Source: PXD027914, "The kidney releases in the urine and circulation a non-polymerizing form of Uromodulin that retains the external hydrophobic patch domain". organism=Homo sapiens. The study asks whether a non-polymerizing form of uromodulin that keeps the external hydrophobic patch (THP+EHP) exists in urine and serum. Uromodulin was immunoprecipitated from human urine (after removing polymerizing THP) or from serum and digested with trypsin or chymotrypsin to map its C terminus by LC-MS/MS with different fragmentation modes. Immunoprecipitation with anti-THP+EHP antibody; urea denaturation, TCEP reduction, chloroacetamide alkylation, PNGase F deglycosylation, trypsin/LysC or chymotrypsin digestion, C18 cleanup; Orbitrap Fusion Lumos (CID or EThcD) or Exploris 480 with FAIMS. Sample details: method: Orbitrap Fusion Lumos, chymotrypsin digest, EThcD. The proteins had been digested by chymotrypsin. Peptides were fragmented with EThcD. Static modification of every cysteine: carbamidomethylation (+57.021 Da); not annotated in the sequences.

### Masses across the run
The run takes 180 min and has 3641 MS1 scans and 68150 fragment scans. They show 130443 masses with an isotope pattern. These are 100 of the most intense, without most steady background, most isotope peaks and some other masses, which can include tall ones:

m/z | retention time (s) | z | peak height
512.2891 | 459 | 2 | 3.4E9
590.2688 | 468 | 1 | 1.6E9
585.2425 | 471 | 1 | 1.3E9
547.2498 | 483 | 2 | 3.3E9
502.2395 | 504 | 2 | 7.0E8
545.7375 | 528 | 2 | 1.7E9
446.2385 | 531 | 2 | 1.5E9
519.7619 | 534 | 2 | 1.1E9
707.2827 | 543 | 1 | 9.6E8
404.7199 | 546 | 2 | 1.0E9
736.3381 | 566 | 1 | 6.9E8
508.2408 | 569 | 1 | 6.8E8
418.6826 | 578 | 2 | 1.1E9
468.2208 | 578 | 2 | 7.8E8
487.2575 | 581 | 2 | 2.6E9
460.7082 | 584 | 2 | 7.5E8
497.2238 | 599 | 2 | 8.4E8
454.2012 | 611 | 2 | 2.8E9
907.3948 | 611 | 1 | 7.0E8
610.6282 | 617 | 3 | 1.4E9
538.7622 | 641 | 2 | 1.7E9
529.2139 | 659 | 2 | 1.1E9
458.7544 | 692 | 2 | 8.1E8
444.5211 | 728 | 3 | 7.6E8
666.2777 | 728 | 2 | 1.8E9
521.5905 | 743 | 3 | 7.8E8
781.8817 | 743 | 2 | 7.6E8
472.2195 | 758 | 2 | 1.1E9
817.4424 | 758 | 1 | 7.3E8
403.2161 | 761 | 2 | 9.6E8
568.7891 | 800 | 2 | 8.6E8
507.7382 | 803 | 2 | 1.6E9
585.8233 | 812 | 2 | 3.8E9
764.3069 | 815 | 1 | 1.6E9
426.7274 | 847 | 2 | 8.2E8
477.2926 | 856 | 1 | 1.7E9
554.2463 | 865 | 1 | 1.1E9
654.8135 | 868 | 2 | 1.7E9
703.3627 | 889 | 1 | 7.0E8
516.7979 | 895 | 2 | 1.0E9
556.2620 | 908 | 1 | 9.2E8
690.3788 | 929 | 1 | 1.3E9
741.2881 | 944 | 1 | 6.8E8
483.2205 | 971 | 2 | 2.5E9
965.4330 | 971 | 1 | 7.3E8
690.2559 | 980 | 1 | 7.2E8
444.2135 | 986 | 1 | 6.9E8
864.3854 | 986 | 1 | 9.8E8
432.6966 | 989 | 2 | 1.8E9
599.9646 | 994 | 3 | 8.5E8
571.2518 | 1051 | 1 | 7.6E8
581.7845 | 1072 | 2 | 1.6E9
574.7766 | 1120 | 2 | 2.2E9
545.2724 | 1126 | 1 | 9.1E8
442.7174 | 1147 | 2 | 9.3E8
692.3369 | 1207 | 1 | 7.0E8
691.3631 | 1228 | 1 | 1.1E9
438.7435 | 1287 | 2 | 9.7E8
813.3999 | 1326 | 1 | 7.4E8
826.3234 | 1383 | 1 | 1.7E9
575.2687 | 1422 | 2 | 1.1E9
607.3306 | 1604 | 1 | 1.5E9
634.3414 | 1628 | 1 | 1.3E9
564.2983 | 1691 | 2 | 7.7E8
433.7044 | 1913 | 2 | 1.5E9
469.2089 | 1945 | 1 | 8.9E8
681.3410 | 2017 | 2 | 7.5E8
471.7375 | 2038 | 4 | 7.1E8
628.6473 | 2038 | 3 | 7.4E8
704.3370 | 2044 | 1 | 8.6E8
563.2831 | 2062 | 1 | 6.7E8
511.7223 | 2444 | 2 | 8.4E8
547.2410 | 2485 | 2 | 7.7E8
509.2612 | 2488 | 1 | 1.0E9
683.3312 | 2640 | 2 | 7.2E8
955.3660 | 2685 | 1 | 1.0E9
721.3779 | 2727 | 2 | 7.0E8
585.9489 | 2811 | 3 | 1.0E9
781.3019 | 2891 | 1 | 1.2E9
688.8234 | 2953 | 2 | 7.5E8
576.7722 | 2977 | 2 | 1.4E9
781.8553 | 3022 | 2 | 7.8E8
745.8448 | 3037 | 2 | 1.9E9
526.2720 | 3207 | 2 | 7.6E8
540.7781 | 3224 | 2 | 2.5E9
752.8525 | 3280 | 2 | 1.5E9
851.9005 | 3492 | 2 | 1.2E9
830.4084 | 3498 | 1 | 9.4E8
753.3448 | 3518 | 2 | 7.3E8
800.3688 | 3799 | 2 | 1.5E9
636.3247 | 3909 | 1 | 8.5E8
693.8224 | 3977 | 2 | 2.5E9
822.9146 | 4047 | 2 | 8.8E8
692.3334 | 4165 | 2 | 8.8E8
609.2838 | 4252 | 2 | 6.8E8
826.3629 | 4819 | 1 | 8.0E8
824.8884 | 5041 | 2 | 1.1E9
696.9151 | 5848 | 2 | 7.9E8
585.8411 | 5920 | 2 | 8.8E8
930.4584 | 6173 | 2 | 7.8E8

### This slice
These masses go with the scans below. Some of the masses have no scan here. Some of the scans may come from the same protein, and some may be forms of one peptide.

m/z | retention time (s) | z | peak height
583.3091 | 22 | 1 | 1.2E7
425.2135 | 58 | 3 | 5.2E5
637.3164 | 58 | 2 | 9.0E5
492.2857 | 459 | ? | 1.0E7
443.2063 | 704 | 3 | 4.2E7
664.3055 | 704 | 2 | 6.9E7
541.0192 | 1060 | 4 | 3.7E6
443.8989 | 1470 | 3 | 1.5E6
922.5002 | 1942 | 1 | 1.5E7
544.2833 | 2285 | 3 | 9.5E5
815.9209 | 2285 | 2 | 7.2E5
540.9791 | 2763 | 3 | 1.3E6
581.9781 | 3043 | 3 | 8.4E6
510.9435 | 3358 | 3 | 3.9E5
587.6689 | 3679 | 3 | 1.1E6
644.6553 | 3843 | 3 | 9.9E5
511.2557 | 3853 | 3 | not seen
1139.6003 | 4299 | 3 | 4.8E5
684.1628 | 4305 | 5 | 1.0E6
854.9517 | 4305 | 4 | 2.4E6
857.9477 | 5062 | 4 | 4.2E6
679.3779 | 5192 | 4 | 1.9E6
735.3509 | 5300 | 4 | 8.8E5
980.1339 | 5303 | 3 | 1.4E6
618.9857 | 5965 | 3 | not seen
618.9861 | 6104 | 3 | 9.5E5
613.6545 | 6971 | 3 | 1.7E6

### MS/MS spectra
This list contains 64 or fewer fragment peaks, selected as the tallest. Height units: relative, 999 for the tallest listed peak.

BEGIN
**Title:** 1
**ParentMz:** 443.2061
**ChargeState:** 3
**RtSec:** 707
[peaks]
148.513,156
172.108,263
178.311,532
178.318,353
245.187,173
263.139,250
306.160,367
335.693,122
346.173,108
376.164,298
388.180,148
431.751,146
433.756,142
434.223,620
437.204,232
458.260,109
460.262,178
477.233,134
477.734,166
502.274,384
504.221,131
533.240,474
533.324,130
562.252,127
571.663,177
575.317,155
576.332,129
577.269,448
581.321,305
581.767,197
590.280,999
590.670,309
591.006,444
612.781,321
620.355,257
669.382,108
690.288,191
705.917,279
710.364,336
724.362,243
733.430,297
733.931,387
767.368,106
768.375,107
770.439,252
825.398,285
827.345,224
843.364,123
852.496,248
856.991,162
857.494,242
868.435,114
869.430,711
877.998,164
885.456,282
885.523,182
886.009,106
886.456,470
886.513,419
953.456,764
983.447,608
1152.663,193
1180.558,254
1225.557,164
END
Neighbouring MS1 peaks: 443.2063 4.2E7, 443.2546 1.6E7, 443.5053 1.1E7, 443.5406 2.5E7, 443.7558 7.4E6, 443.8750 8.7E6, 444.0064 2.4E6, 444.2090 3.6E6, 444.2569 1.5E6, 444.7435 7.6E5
Best candidate: SSPGRHEGQEPF
Match confidence: 0.99
Peak identities:
263.139 y2
346.173 c4
376.164 z3
437.204 parent-H2O+++
477.233 c9++
502.274 c5
504.221 z4
533.240 b10++
562.252 z5+H
581.767 b11++
590.280 c11++
612.781 z11++
690.288 z6
767.368 c7-H
768.375 c7
825.398 c8
827.345 z7
843.364 y7
953.456 c9
983.447 z8
1225.557 z11+H

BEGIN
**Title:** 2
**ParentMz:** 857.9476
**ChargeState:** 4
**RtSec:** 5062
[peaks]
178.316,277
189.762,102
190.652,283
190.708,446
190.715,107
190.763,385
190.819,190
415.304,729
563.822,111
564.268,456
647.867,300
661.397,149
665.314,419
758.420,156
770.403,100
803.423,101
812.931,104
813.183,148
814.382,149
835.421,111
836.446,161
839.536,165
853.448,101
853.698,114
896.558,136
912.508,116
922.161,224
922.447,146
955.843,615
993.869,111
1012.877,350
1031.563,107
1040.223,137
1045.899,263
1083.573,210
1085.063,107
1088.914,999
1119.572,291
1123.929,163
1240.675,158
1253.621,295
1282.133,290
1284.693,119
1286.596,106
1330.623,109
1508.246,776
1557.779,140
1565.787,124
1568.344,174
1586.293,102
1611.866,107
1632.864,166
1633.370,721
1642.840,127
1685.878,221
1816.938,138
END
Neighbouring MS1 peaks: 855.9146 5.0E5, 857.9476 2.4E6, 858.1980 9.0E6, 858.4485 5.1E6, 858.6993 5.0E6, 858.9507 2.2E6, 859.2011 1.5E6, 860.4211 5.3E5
Best candidate: KLGVRPSQGGEAPREVTSDSGSIVVSGLTPGVEY
Match confidence: 0.99
Peak identities:
415.304 c4
563.822 c11++
564.268 y5
647.867 c13++
665.314 y6
770.403 b23+++
803.423 b24+++
835.421 y8
836.446 b25+++
853.448 parent-H2O++++
853.698 parent-NH3++++
922.161 b28+++
922.447 y9
955.843 b29+++
993.869 c30+++
1012.877 c31+++
1040.223 b32+++
1045.899 c32+++
1088.914 c33+++
1253.621 y25++
1282.133 y26++
1508.246 z30++
1557.779 z31++
1565.787 y31++
1568.344 c32++
1586.293 z32++
1632.864 c33++
1642.840 z33++

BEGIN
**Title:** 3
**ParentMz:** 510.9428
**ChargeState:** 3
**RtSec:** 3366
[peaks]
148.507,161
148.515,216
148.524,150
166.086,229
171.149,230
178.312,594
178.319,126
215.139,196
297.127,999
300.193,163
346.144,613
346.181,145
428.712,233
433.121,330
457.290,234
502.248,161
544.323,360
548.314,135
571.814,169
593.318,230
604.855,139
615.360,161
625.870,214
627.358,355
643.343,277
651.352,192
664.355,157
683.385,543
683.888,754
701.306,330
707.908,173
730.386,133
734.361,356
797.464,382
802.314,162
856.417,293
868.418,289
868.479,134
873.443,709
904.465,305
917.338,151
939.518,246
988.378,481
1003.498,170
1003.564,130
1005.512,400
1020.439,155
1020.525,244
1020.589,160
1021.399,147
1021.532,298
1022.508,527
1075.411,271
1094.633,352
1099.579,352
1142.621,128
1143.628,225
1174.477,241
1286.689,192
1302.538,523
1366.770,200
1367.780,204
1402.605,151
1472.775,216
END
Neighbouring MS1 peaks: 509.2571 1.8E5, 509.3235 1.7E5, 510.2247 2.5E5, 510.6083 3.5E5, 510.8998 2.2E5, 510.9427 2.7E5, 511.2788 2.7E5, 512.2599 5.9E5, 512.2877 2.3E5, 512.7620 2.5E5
Best candidate: VSWQPPRARITGY
Match confidence: 0.70
Could also be: another sequence or form, probability 0.30
Peak identities:
548.314 c9++
571.814 z10++
593.318 z5
604.855 c10++
664.355 z6
683.888 c12++
868.479 c7
939.518 c8
1142.621 z10
1143.628 z10+H
1366.770 c12
1367.780 c12 isotope

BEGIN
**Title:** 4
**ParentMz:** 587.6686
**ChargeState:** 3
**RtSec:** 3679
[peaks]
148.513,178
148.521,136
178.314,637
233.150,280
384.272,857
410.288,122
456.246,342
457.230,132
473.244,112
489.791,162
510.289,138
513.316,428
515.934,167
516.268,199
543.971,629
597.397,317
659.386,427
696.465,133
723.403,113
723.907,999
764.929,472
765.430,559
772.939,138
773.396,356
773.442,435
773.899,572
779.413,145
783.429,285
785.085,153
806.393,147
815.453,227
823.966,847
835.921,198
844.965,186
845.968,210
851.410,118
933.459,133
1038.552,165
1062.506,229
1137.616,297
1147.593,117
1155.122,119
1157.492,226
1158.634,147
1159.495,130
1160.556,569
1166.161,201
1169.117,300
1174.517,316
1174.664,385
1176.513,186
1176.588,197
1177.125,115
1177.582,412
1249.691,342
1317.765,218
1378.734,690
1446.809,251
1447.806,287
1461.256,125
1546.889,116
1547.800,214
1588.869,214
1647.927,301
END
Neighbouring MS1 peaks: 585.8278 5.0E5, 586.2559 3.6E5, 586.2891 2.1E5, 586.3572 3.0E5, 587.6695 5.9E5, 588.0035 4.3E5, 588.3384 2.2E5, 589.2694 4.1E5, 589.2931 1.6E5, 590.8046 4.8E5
Best candidate: RLPEKVPSAPPQEVTL
Match confidence: 0.99
Peak identities:
233.150 y2
384.272 c3
489.791 b9++
513.316 c4
659.386 c12++
723.907 c13++
764.929 b14++
765.430 b14++ isotope
773.442 c14++
783.429 y7
815.453 b15++
823.966 c15++
1038.552 y10
1137.616 y11
1249.691 z12
1317.765 c12
1378.734 z13
1446.809 c13
1447.806 c13 isotope
1588.869 z15

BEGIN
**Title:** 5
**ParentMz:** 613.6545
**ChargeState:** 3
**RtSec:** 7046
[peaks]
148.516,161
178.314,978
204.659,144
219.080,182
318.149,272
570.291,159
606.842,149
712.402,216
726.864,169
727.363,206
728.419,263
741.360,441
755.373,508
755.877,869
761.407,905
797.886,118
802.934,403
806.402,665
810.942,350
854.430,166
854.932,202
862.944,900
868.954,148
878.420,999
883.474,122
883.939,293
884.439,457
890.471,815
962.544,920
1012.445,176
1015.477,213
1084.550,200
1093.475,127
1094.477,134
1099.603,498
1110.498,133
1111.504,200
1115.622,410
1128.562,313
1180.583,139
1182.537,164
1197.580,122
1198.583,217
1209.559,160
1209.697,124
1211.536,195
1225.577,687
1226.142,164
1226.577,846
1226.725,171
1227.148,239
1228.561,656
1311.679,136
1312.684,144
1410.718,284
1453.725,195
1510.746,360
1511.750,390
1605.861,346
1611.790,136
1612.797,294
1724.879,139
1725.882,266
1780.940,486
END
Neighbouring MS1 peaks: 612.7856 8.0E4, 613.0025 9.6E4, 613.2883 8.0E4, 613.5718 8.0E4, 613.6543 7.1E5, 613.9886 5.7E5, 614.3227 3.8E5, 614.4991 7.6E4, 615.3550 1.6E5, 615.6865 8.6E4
Best candidate: SMVPPDPHHLLPDGTLL
Match confidence: 0.99
Peak identities:
219.080 b2
318.149 b3
606.842 y11++
712.402 z7
727.363 c13++
728.419 y7
741.360 c7
755.877 c14++
761.407 y14++
797.886 b15++
802.934 z15++
806.402 c15++
810.942 y15++
854.430 b16++
854.932 b16++ isotope
862.944 c16++
878.420 c8
962.544 z9
1015.477 c9
1099.603 z10
1115.622 y10
1128.562 c10
1311.679 z12
1312.684 z12+H
1453.725 c13
1510.746 c14
1511.750 c14 isotope
1605.861 z15+H
1611.790 c15
1724.879 c16
1725.882 c16 isotope

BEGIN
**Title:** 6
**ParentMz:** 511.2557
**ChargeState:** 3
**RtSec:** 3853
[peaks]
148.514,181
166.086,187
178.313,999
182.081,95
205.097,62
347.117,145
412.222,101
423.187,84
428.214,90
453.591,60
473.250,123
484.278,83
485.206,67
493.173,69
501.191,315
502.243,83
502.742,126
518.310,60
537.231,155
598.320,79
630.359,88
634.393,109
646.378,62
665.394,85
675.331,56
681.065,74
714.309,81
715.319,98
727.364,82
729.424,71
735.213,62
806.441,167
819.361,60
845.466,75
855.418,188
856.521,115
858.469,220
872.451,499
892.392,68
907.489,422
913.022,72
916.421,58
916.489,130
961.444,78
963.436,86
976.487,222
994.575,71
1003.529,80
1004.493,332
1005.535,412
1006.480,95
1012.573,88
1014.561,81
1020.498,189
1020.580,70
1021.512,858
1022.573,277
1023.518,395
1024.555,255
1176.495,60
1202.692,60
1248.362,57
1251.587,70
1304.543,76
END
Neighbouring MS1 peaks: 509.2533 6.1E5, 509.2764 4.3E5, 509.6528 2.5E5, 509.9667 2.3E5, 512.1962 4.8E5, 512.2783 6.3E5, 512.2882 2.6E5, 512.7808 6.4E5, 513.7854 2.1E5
Best candidate: no confident match

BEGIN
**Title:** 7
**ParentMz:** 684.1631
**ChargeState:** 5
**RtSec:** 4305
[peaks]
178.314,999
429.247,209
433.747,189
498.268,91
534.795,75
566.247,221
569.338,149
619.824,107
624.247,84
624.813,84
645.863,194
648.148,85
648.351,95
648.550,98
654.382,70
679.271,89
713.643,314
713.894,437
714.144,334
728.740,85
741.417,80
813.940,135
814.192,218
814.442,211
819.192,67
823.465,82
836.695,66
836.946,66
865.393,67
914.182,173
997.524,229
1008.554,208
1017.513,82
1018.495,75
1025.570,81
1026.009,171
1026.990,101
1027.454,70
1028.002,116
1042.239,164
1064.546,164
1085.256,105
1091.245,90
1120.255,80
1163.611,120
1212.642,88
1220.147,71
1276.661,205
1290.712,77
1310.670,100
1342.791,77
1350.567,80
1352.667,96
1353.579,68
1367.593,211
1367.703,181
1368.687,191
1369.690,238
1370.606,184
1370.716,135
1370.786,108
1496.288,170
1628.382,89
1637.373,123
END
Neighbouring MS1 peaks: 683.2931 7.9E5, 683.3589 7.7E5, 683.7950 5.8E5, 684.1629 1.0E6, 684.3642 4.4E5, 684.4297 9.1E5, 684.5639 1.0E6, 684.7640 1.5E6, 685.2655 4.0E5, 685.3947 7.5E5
Best candidate: EKPGSPPREVVPRPRPGVTEATITGLEPGTEY
Match confidence: 0.90
Peak identities:
429.247 c4
433.747 c8++
498.268 c9++
566.247 y5
645.863 c12++
679.271 z6
823.465 c23+++
865.393 y8
1064.546 z20++
1091.245 z31+++
1220.147 y23++
1276.661 z24++
1290.712 c12

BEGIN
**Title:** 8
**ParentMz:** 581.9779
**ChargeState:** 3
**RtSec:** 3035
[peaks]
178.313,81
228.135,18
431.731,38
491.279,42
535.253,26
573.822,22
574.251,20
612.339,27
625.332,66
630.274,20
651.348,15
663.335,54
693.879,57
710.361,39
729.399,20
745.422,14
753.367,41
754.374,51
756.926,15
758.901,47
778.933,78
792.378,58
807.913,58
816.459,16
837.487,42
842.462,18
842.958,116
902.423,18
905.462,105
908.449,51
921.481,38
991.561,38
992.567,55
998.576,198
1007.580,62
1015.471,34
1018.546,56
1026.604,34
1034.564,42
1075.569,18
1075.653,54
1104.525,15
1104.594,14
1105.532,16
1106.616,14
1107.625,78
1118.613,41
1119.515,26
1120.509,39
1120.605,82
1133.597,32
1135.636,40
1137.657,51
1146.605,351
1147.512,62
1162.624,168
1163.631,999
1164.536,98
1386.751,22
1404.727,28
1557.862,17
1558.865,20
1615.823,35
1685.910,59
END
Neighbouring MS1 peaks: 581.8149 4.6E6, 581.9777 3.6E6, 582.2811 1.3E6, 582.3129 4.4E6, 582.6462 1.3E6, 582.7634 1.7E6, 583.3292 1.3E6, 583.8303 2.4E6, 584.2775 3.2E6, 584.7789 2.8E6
Best candidate: LNPDPAEGPKPRPAVW
Match confidence: 0.99
Peak identities:
228.135 b2
612.339 z5
625.332 c6
693.879 c13++
729.399 c14++
753.367 c7-H
754.374 c7
758.901 y14++
778.933 c15++
807.913 z15++
837.487 z7
908.449 c9
991.561 z9
992.567 z9+H
1007.580 y9
1118.613 y10-H2O
1120.605 z10
1133.597 c11
1386.751 c13
1404.727 z13+H
1615.823 z15+H

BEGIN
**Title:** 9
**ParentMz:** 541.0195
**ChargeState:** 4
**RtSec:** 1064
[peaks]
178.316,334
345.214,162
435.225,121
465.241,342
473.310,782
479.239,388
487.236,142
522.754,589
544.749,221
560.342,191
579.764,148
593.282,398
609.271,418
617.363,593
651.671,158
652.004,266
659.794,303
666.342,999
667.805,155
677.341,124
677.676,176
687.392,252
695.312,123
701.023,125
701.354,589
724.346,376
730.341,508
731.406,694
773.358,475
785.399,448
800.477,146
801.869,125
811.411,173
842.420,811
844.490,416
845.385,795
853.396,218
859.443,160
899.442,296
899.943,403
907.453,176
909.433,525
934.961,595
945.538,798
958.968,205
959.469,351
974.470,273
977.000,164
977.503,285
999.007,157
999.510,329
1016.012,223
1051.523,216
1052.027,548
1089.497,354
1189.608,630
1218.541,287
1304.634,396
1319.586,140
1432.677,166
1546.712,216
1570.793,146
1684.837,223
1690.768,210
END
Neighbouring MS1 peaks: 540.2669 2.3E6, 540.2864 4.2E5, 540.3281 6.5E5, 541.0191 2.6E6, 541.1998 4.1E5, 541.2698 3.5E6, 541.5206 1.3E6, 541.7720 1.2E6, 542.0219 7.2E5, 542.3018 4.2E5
Best candidate: DLVKSGNLTEDDKHNNAKY
Match confidence: 0.99
Peak identities:
345.214 c3
473.310 c4
479.239 z4
487.236 z8++
544.749 z9++
560.342 c5
593.282 z5
609.271 z10++
617.363 c6
659.794 z11++
666.342 c18+++
667.805 y11++
677.341 z18+++
677.676 z18+++ isotope
724.346 y12++
730.341 z6
731.406 c7
773.358 z13++
785.399 c14++
801.869 z14++
842.420 c15++
844.490 c8
845.385 z15++
853.396 y15++
859.443 z7+H
899.442 c16++
899.943 c16++ isotope
909.433 z16++
934.961 c17++
945.538 c9
958.968 z17++
959.469 z17++ isotope
974.470 z8+H
999.007 c18++
999.510 c18++ isotope
1089.497 z9+H
1189.608 c11
1218.541 z10+H
1304.634 c12
1319.586 z11+H
1432.677 z12+H
1546.712 z13+H
1690.768 z15+H

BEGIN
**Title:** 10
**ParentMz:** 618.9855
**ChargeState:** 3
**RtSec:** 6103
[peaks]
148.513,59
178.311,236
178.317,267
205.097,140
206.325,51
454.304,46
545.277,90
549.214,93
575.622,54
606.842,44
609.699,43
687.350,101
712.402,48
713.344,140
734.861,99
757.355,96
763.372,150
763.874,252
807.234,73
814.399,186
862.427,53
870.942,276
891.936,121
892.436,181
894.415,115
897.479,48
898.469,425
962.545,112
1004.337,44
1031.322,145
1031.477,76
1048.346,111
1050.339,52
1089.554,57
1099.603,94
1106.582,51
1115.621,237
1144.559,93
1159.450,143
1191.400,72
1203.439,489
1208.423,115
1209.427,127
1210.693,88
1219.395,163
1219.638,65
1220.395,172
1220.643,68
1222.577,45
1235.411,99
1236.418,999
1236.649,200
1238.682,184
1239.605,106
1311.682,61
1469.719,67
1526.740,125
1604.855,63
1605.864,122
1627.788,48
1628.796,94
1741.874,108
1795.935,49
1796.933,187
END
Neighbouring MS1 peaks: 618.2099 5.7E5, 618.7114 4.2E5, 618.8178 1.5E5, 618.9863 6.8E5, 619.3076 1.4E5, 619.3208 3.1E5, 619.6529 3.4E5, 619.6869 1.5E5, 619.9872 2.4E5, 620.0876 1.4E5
Compared with scan 5, the neutral mass is about 15.99 Da heavier. Recurring here: that scan's y10, y11++, z7, z9, z10 and z12. Shifted by that mass, divided by the ion's charge: that scan's b16++ to 862.427, c7 to 757.355, c8 to 894.415, c9 to 1031.477, c10 to 1144.559.
Best candidate: SM[+15.9949]VPPDPHHLLPDGTLL
Match confidence: 0.99
Peak identities:
545.277 c5
606.842 y11++
712.402 z7
757.355 c7
763.874 c14++
814.399 c15++
862.427 b16++
870.942 c16++
894.415 c8
962.545 z9
1031.477 c9
1099.603 z10
1115.621 y10
1144.559 c10
1311.682 z12
1469.719 c13
1526.740 c14
1604.855 z15
1605.864 z15+H
1627.788 c15

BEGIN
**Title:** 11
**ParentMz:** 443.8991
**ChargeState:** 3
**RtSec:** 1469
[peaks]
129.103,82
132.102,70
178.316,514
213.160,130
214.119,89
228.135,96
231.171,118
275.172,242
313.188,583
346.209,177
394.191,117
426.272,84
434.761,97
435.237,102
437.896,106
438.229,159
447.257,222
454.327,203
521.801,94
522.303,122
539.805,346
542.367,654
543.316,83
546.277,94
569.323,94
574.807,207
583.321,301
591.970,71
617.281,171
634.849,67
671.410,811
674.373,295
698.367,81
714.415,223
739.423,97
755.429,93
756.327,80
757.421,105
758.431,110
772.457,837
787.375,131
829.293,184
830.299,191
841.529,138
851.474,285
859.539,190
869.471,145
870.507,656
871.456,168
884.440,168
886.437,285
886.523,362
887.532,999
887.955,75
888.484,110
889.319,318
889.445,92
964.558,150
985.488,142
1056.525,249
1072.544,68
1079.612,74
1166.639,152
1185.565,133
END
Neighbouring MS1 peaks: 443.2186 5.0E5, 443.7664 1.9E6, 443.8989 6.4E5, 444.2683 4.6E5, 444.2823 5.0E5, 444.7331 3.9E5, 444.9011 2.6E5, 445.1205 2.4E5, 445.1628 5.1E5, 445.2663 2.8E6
Best candidate: KEATIPGHLNSY
Match confidence: 0.99
Peak identities:
275.172 c2
346.209 c3
394.191 y7++
437.896 parent-H2O+++
438.229 parent-H2O+++ isotope
447.257 c4
539.805 c10++
543.316 b5
574.807 b11++
583.321 c11++
617.281 z5
714.415 c7
787.375 y7
851.474 c8
884.440 z8
964.558 c9
985.488 z9
1056.525 z10
1072.544 y10
1185.565 z11

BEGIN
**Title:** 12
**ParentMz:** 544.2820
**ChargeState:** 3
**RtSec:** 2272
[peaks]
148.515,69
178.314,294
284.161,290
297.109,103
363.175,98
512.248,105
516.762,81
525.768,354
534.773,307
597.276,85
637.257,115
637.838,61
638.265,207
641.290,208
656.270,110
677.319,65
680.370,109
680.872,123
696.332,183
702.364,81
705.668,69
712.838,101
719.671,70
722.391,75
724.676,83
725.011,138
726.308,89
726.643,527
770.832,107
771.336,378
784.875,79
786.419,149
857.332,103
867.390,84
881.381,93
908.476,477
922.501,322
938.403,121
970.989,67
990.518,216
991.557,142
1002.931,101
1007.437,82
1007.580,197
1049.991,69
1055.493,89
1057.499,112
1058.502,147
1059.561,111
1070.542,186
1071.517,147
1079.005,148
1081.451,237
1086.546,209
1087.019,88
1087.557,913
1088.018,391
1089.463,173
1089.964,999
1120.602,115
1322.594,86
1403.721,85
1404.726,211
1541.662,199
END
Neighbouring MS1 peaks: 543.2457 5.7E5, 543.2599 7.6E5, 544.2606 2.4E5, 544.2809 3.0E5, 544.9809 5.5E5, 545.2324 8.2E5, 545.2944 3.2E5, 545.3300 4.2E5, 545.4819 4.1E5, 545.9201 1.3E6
Compared with scan 8, the neutral mass is about 113.09 Da lighter. Shared peaks include that scan's y9, z9 and z10. Shifted by that mass, divided by the ion's charge: that scan's c6 to 512.248 (c5 here), c7 to 641.290 (c6 here), c15++ to 722.391 (c14++ here).
Best candidate: NPDPAEGPKPRPAVW
Match confidence: 0.90
Peak identities:
512.248 c5
641.290 c6
702.364 z13++
722.391 c14++
991.557 z9
1007.580 y9
1120.602 z10
1403.721 z13
1404.726 z13+H

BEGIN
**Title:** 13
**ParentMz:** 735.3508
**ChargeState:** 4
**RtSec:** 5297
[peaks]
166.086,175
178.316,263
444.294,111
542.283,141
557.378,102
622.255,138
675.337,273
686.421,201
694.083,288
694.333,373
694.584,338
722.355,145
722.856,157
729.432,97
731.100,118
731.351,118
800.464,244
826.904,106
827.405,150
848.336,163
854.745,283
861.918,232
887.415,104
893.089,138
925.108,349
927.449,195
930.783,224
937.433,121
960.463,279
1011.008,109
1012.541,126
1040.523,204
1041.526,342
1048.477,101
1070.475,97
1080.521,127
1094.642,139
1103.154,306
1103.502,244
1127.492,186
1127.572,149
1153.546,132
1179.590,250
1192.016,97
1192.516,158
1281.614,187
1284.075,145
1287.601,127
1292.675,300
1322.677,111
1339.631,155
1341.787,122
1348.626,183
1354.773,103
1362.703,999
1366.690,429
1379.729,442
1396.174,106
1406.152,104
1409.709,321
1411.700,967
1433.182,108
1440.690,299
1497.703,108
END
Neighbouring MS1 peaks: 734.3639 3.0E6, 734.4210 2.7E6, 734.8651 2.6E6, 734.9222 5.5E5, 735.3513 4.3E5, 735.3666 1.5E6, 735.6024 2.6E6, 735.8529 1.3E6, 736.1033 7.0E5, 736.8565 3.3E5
Best candidate: INKALENDPDCRHVIPMNPNTDDLF
Match confidence: 0.99
Peak identities:
166.086 y1
444.294 c4
557.378 c5
686.421 c6
722.355 c12++
722.856 c12++ isotope
731.100 parent-NH3++++
731.351 parent-NH3++++ isotope
800.464 c7
826.904 z14++
827.405 z14++ isotope
854.745 c22+++
887.415 b23+++
893.089 c23+++
925.108 b24+++
930.783 c24+++
1011.008 c17++
1012.541 c9
1070.475 z18++
1127.492 z19++
1127.572 c10
1192.016 z20++
1192.516 z20++ isotope
1281.614 c22++
1284.075 z22++
1287.601 c11
1497.703 z13+H

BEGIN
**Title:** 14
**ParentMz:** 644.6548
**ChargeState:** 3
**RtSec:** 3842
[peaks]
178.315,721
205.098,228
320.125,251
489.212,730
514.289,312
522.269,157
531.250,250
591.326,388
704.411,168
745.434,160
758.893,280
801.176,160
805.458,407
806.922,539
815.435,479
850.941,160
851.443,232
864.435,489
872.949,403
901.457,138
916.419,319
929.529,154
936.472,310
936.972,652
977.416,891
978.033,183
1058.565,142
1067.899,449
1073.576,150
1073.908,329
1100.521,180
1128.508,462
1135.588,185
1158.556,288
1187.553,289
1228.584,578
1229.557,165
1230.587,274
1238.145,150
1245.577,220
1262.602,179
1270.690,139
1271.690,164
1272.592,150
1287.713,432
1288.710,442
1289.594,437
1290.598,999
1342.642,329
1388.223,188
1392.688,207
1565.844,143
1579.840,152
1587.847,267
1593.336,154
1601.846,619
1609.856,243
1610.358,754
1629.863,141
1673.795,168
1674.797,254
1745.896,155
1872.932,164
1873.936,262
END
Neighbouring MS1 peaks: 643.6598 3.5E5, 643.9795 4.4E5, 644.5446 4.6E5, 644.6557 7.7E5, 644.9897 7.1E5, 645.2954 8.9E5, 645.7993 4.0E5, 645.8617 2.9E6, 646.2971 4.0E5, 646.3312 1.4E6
Best candidate: NKYPALTKPENQDIDW
Match confidence: 0.98
Peak identities:
205.098 y1
320.125 y2
591.326 c5
704.411 c6
758.893 c13++
805.458 c7
806.922 b14++
815.435 c14++
864.435 b15++
872.949 c15++
901.457 z15++
1128.508 z9
1229.557 z10
1245.577 y10
1342.642 z11
1629.863 c14
1673.795 z14
1674.797 z14+H

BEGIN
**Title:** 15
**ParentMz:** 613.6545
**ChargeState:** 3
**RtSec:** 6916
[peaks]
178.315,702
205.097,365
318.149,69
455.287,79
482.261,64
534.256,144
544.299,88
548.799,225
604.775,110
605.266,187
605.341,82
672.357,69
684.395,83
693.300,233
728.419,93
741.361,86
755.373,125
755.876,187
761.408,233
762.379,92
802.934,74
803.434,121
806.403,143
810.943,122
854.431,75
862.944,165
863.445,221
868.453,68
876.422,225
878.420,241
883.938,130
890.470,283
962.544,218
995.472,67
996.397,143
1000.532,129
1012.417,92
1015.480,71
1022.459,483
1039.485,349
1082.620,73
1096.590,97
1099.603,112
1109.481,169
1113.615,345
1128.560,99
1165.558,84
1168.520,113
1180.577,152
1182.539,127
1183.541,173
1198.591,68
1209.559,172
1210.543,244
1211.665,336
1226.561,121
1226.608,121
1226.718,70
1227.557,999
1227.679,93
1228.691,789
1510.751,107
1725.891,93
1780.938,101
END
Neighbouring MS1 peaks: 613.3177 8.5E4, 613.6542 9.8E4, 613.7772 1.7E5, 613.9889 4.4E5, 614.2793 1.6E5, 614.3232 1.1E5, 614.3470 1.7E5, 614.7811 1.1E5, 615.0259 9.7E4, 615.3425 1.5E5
The same precursor as scan 5, but 2 min earlier. The peaks in common include scan 5's c15++, c16++, y7, y14++, y15++, z9, z10 and z15++.
Best candidate: SMVPPDPHHLLPDGTLL
Match confidence: 0.99
Peak identities:
318.149 b3
728.419 y7
741.361 c7
755.876 c14++
761.408 y14++
802.934 z15++
803.434 z15++ isotope
806.403 c15++
810.943 y15++
854.431 b16++
862.944 c16++
863.445 c16++ isotope
868.453 z16++
878.420 c8
962.544 z9
1015.480 c9
1099.603 z10
1128.560 c10
1510.751 c14

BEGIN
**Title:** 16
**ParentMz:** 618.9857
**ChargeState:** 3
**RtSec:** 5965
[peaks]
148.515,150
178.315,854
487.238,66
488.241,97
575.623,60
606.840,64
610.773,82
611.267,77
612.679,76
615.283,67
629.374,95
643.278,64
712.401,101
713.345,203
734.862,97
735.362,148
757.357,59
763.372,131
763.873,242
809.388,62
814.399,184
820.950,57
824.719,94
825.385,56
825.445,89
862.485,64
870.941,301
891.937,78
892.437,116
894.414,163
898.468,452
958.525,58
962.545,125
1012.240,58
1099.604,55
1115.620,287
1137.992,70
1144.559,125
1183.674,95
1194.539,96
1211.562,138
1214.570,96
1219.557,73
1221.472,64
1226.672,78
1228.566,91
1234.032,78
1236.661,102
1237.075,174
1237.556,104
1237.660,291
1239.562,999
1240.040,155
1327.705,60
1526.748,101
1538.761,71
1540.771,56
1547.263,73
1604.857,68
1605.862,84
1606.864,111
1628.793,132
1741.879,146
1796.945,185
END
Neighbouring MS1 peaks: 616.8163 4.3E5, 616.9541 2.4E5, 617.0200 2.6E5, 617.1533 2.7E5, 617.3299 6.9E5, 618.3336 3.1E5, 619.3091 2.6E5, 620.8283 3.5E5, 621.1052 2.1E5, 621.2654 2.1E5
The same precursor as scan 10, but 2 min earlier. Shared peaks include scan 10's c15++, c16++, y10, y11++, z7, z9, z10 and z15.
Best candidate: SM[+15.9949]VPPDPHHLLPDGTLL
Match confidence: 0.99
Peak identities:
606.840 y11++
615.283 a6
643.278 b6
712.401 z7
735.362 c13++
757.357 c7
763.873 c14++
814.399 c15++
870.941 c16++
894.414 c8
962.545 z9
1099.604 z10
1115.620 y10
1144.559 c10
1327.705 y12
1526.748 c14
1604.857 z15
1605.862 z15+H
1606.864 z15+H isotope

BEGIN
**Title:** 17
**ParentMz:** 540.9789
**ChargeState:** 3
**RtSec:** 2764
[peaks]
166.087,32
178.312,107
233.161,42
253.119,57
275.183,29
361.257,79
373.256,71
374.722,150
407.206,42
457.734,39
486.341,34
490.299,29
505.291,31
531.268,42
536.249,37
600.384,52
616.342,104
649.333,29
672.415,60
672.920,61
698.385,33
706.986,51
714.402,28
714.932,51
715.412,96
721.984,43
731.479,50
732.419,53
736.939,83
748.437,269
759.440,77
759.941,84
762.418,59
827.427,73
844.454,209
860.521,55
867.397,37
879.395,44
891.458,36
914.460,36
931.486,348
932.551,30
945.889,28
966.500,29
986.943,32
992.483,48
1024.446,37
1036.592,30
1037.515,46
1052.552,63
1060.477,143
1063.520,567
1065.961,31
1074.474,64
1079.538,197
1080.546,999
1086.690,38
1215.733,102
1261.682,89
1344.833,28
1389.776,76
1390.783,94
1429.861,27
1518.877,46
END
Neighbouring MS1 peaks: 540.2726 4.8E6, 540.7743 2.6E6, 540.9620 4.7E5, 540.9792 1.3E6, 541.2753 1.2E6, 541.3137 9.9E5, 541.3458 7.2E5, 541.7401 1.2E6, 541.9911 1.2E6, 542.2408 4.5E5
Best candidate: SKKELKELLEKEF
Match confidence: 0.99
Peak identities:
166.087 y1
233.161 c2
361.257 c3
407.206 z3
490.299 c4
536.249 z4
649.333 z5
672.415 c11++
672.920 c11++ isotope
731.479 c6
736.939 c12++
759.440 z12++
759.941 z12++ isotope
762.418 z6
860.521 c7
891.458 z7
1086.690 c9
1215.733 c10
1261.682 z10
1389.776 z11
1390.783 z11+H
1518.877 z12+H

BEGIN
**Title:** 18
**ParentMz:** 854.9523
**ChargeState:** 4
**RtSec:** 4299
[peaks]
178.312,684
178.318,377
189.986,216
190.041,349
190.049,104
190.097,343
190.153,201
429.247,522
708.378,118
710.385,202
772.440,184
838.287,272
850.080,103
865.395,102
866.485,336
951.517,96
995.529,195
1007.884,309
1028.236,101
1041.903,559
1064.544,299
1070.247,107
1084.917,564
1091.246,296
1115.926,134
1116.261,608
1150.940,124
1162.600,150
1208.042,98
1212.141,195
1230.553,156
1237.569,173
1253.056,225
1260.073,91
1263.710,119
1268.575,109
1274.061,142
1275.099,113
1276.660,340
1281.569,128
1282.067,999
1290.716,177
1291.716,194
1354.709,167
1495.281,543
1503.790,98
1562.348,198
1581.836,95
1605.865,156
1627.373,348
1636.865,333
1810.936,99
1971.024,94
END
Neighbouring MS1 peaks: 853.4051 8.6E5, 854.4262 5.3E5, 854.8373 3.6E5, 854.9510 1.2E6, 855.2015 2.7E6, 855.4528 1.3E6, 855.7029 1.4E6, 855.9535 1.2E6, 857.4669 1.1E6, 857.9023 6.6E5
The same neutral mass as scan 7, in a different charge state and at about the same time. The peaks in common include that scan's c4, c12, y8, z20++, z24++ and z31+++.
Best candidate: EKPGSPPREVVPRPRPGVTEATITGLEPGTEY
Match confidence: 0.90
Peak identities:
429.247 c4
710.385 c7
772.440 c14++
865.395 y8
866.485 c8
995.529 c9
1041.903 c30+++
1064.544 z20++
1084.917 c31+++
1091.246 z31+++
1162.600 z22++
1212.141 z23++
1276.660 z24++
1290.716 c12
1291.716 c12 isotope
1354.709 z25++
1495.281 z28++
1562.348 c30++

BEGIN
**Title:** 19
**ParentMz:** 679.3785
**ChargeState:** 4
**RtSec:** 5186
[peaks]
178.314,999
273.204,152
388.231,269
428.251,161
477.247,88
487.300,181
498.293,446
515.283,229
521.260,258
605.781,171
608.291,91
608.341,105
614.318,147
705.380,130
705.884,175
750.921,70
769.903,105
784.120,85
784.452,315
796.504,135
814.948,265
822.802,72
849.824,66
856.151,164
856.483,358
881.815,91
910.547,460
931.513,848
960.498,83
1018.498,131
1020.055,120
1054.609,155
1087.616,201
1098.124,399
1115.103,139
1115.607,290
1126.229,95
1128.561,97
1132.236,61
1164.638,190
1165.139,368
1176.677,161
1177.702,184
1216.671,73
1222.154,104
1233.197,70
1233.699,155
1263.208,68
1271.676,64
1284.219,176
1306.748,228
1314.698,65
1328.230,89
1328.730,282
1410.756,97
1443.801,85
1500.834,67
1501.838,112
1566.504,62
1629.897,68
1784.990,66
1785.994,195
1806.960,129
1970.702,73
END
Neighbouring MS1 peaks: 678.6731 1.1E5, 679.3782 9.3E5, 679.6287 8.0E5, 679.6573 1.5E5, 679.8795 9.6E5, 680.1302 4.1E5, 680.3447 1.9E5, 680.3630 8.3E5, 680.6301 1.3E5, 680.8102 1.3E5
Best candidate: RVDVIPVNLPGEHGQRLPISRNTF
Match confidence: 0.99
Peak identities:
273.204 c2
388.231 c3
487.300 c4
521.260 z4
608.291 z5
608.341 z10++
705.380 z12++
705.884 z12++ isotope
750.921 c14++
769.903 z13++
784.452 c21+++
796.504 c7
814.948 c15++
856.151 c23+++
856.483 c23+++ isotope
910.547 c8
931.513 z8
960.498 z17++
1054.609 c19++
1087.616 z9
1098.124 c20++
1115.103 z20++
1115.607 z20++ isotope
1164.638 z21++
1165.139 z21++ isotope
1177.702 c11
1222.154 z22++
1233.197 c22++
1233.699 c22++ isotope
1271.676 z23++
1306.748 c12
1410.756 z12+H
1443.801 c13
1500.834 c14
1501.838 c14 isotope
1784.990 c16
1806.960 z16+H

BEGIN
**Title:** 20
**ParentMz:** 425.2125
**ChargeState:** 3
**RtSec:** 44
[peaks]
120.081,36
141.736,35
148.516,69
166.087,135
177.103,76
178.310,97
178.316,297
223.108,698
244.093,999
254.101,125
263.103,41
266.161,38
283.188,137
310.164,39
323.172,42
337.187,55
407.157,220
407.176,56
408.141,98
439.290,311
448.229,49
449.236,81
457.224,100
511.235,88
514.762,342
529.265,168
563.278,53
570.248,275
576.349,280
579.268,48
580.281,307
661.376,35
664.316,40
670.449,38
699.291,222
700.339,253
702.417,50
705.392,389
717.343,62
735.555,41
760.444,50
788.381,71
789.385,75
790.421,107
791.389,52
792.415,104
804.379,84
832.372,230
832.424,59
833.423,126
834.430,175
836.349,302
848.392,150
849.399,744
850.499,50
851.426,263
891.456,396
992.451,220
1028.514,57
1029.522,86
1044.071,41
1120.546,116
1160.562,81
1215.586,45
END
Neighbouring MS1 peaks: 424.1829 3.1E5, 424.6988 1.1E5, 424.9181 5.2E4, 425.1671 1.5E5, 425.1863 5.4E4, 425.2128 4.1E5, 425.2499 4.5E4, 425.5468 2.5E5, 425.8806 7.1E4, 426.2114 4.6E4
Best candidate: HKRHEEGHML
Match confidence: 0.99
Peak identities:
266.161 b2
283.188 c2
439.290 c3
457.224 y4
514.762 c8++
570.248 z5
576.349 c4
580.281 c9++
699.291 z6
705.392 c5
833.423 c6-H
834.430 c6
836.349 z7
891.456 c7
992.451 z8
1028.514 c8
1120.546 z9

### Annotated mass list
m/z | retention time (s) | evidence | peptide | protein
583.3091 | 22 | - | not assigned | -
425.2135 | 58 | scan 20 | HKRHEEGHML | FN1
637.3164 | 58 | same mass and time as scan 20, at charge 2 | HKRHEEGHML | FN1
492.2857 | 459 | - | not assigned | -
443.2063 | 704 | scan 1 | SSPGRHEGQEPF | TPP1
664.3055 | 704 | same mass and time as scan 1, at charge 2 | SSPGRHEGQEPF | TPP1
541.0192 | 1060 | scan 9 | DLVKSGNLTEDDKHNNAKY | PLS3
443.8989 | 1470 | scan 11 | KEATIPGHLNSY | FN1
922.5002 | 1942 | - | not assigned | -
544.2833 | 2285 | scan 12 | NPDPAEGPKPRPAVW | ROBO4
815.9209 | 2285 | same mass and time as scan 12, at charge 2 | NPDPAEGPKPRPAVW | ROBO4
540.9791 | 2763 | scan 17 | SKKELKELLEKEF | FLG, a contaminant
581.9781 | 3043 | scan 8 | LNPDPAEGPKPRPAVW | ROBO4
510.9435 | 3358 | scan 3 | VSWQPPRARITGY (uncertain) | FN1, if the peptide is right
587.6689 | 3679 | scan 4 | RLPEKVPSAPPQEVTL | ROBO4
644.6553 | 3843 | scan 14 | NKYPALTKPENQDIDW | PLS3
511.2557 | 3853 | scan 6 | not assigned | -
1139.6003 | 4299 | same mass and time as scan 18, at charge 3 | EKPGSPPREVVPRPRPGVTEATITGLEPGTEY | FN1
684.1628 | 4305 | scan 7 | EKPGSPPREVVPRPRPGVTEATITGLEPGTEY | FN1
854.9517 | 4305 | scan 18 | EKPGSPPREVVPRPRPGVTEATITGLEPGTEY | FN1
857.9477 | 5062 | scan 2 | KLGVRPSQGGEAPREVTSDSGSIVVSGLTPGVEY | FN1
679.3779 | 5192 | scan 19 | RVDVIPVNLPGEHGQRLPISRNTF | FN1
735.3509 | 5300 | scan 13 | INKALENDPDCRHVIPMNPNTDDLF | PLS3
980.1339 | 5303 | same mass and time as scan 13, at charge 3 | INKALENDPDCRHVIPMNPNTDDLF | PLS3
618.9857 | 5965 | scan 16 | SM[+15.9949]VPPDPHHLLPDGTLL | ROBO4
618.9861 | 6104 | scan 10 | SM[+15.9949]VPPDPHHLLPDGTLL | ROBO4
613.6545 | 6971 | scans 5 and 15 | SMVPPDPHHLLPDGTLL | ROBO4

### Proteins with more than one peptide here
- Scans 2, 7, 11, 18, 19 and 20: 5 peptides of Fibronectin (FN1, P02751). These scans cover residues 532-541, 655-666, 938-961, 1116-1149 and 2029-2060 of its 2477 residues. Scan 3 may belong here too.
- Scans 4, 5, 8, 10, 12, 15 and 16: 4 peptides of Roundabout homolog 4 (ROBO4, Q8WZ75). These scans cover residues 73-89, 250-265 and 341-356 of its 1007 residues.
- Scans 9, 13 and 14: 3 peptides of Plastin-3 (PLS3, P13797). These scans cover residues 133-157, 375-390 and 570-588 of its 630 residues.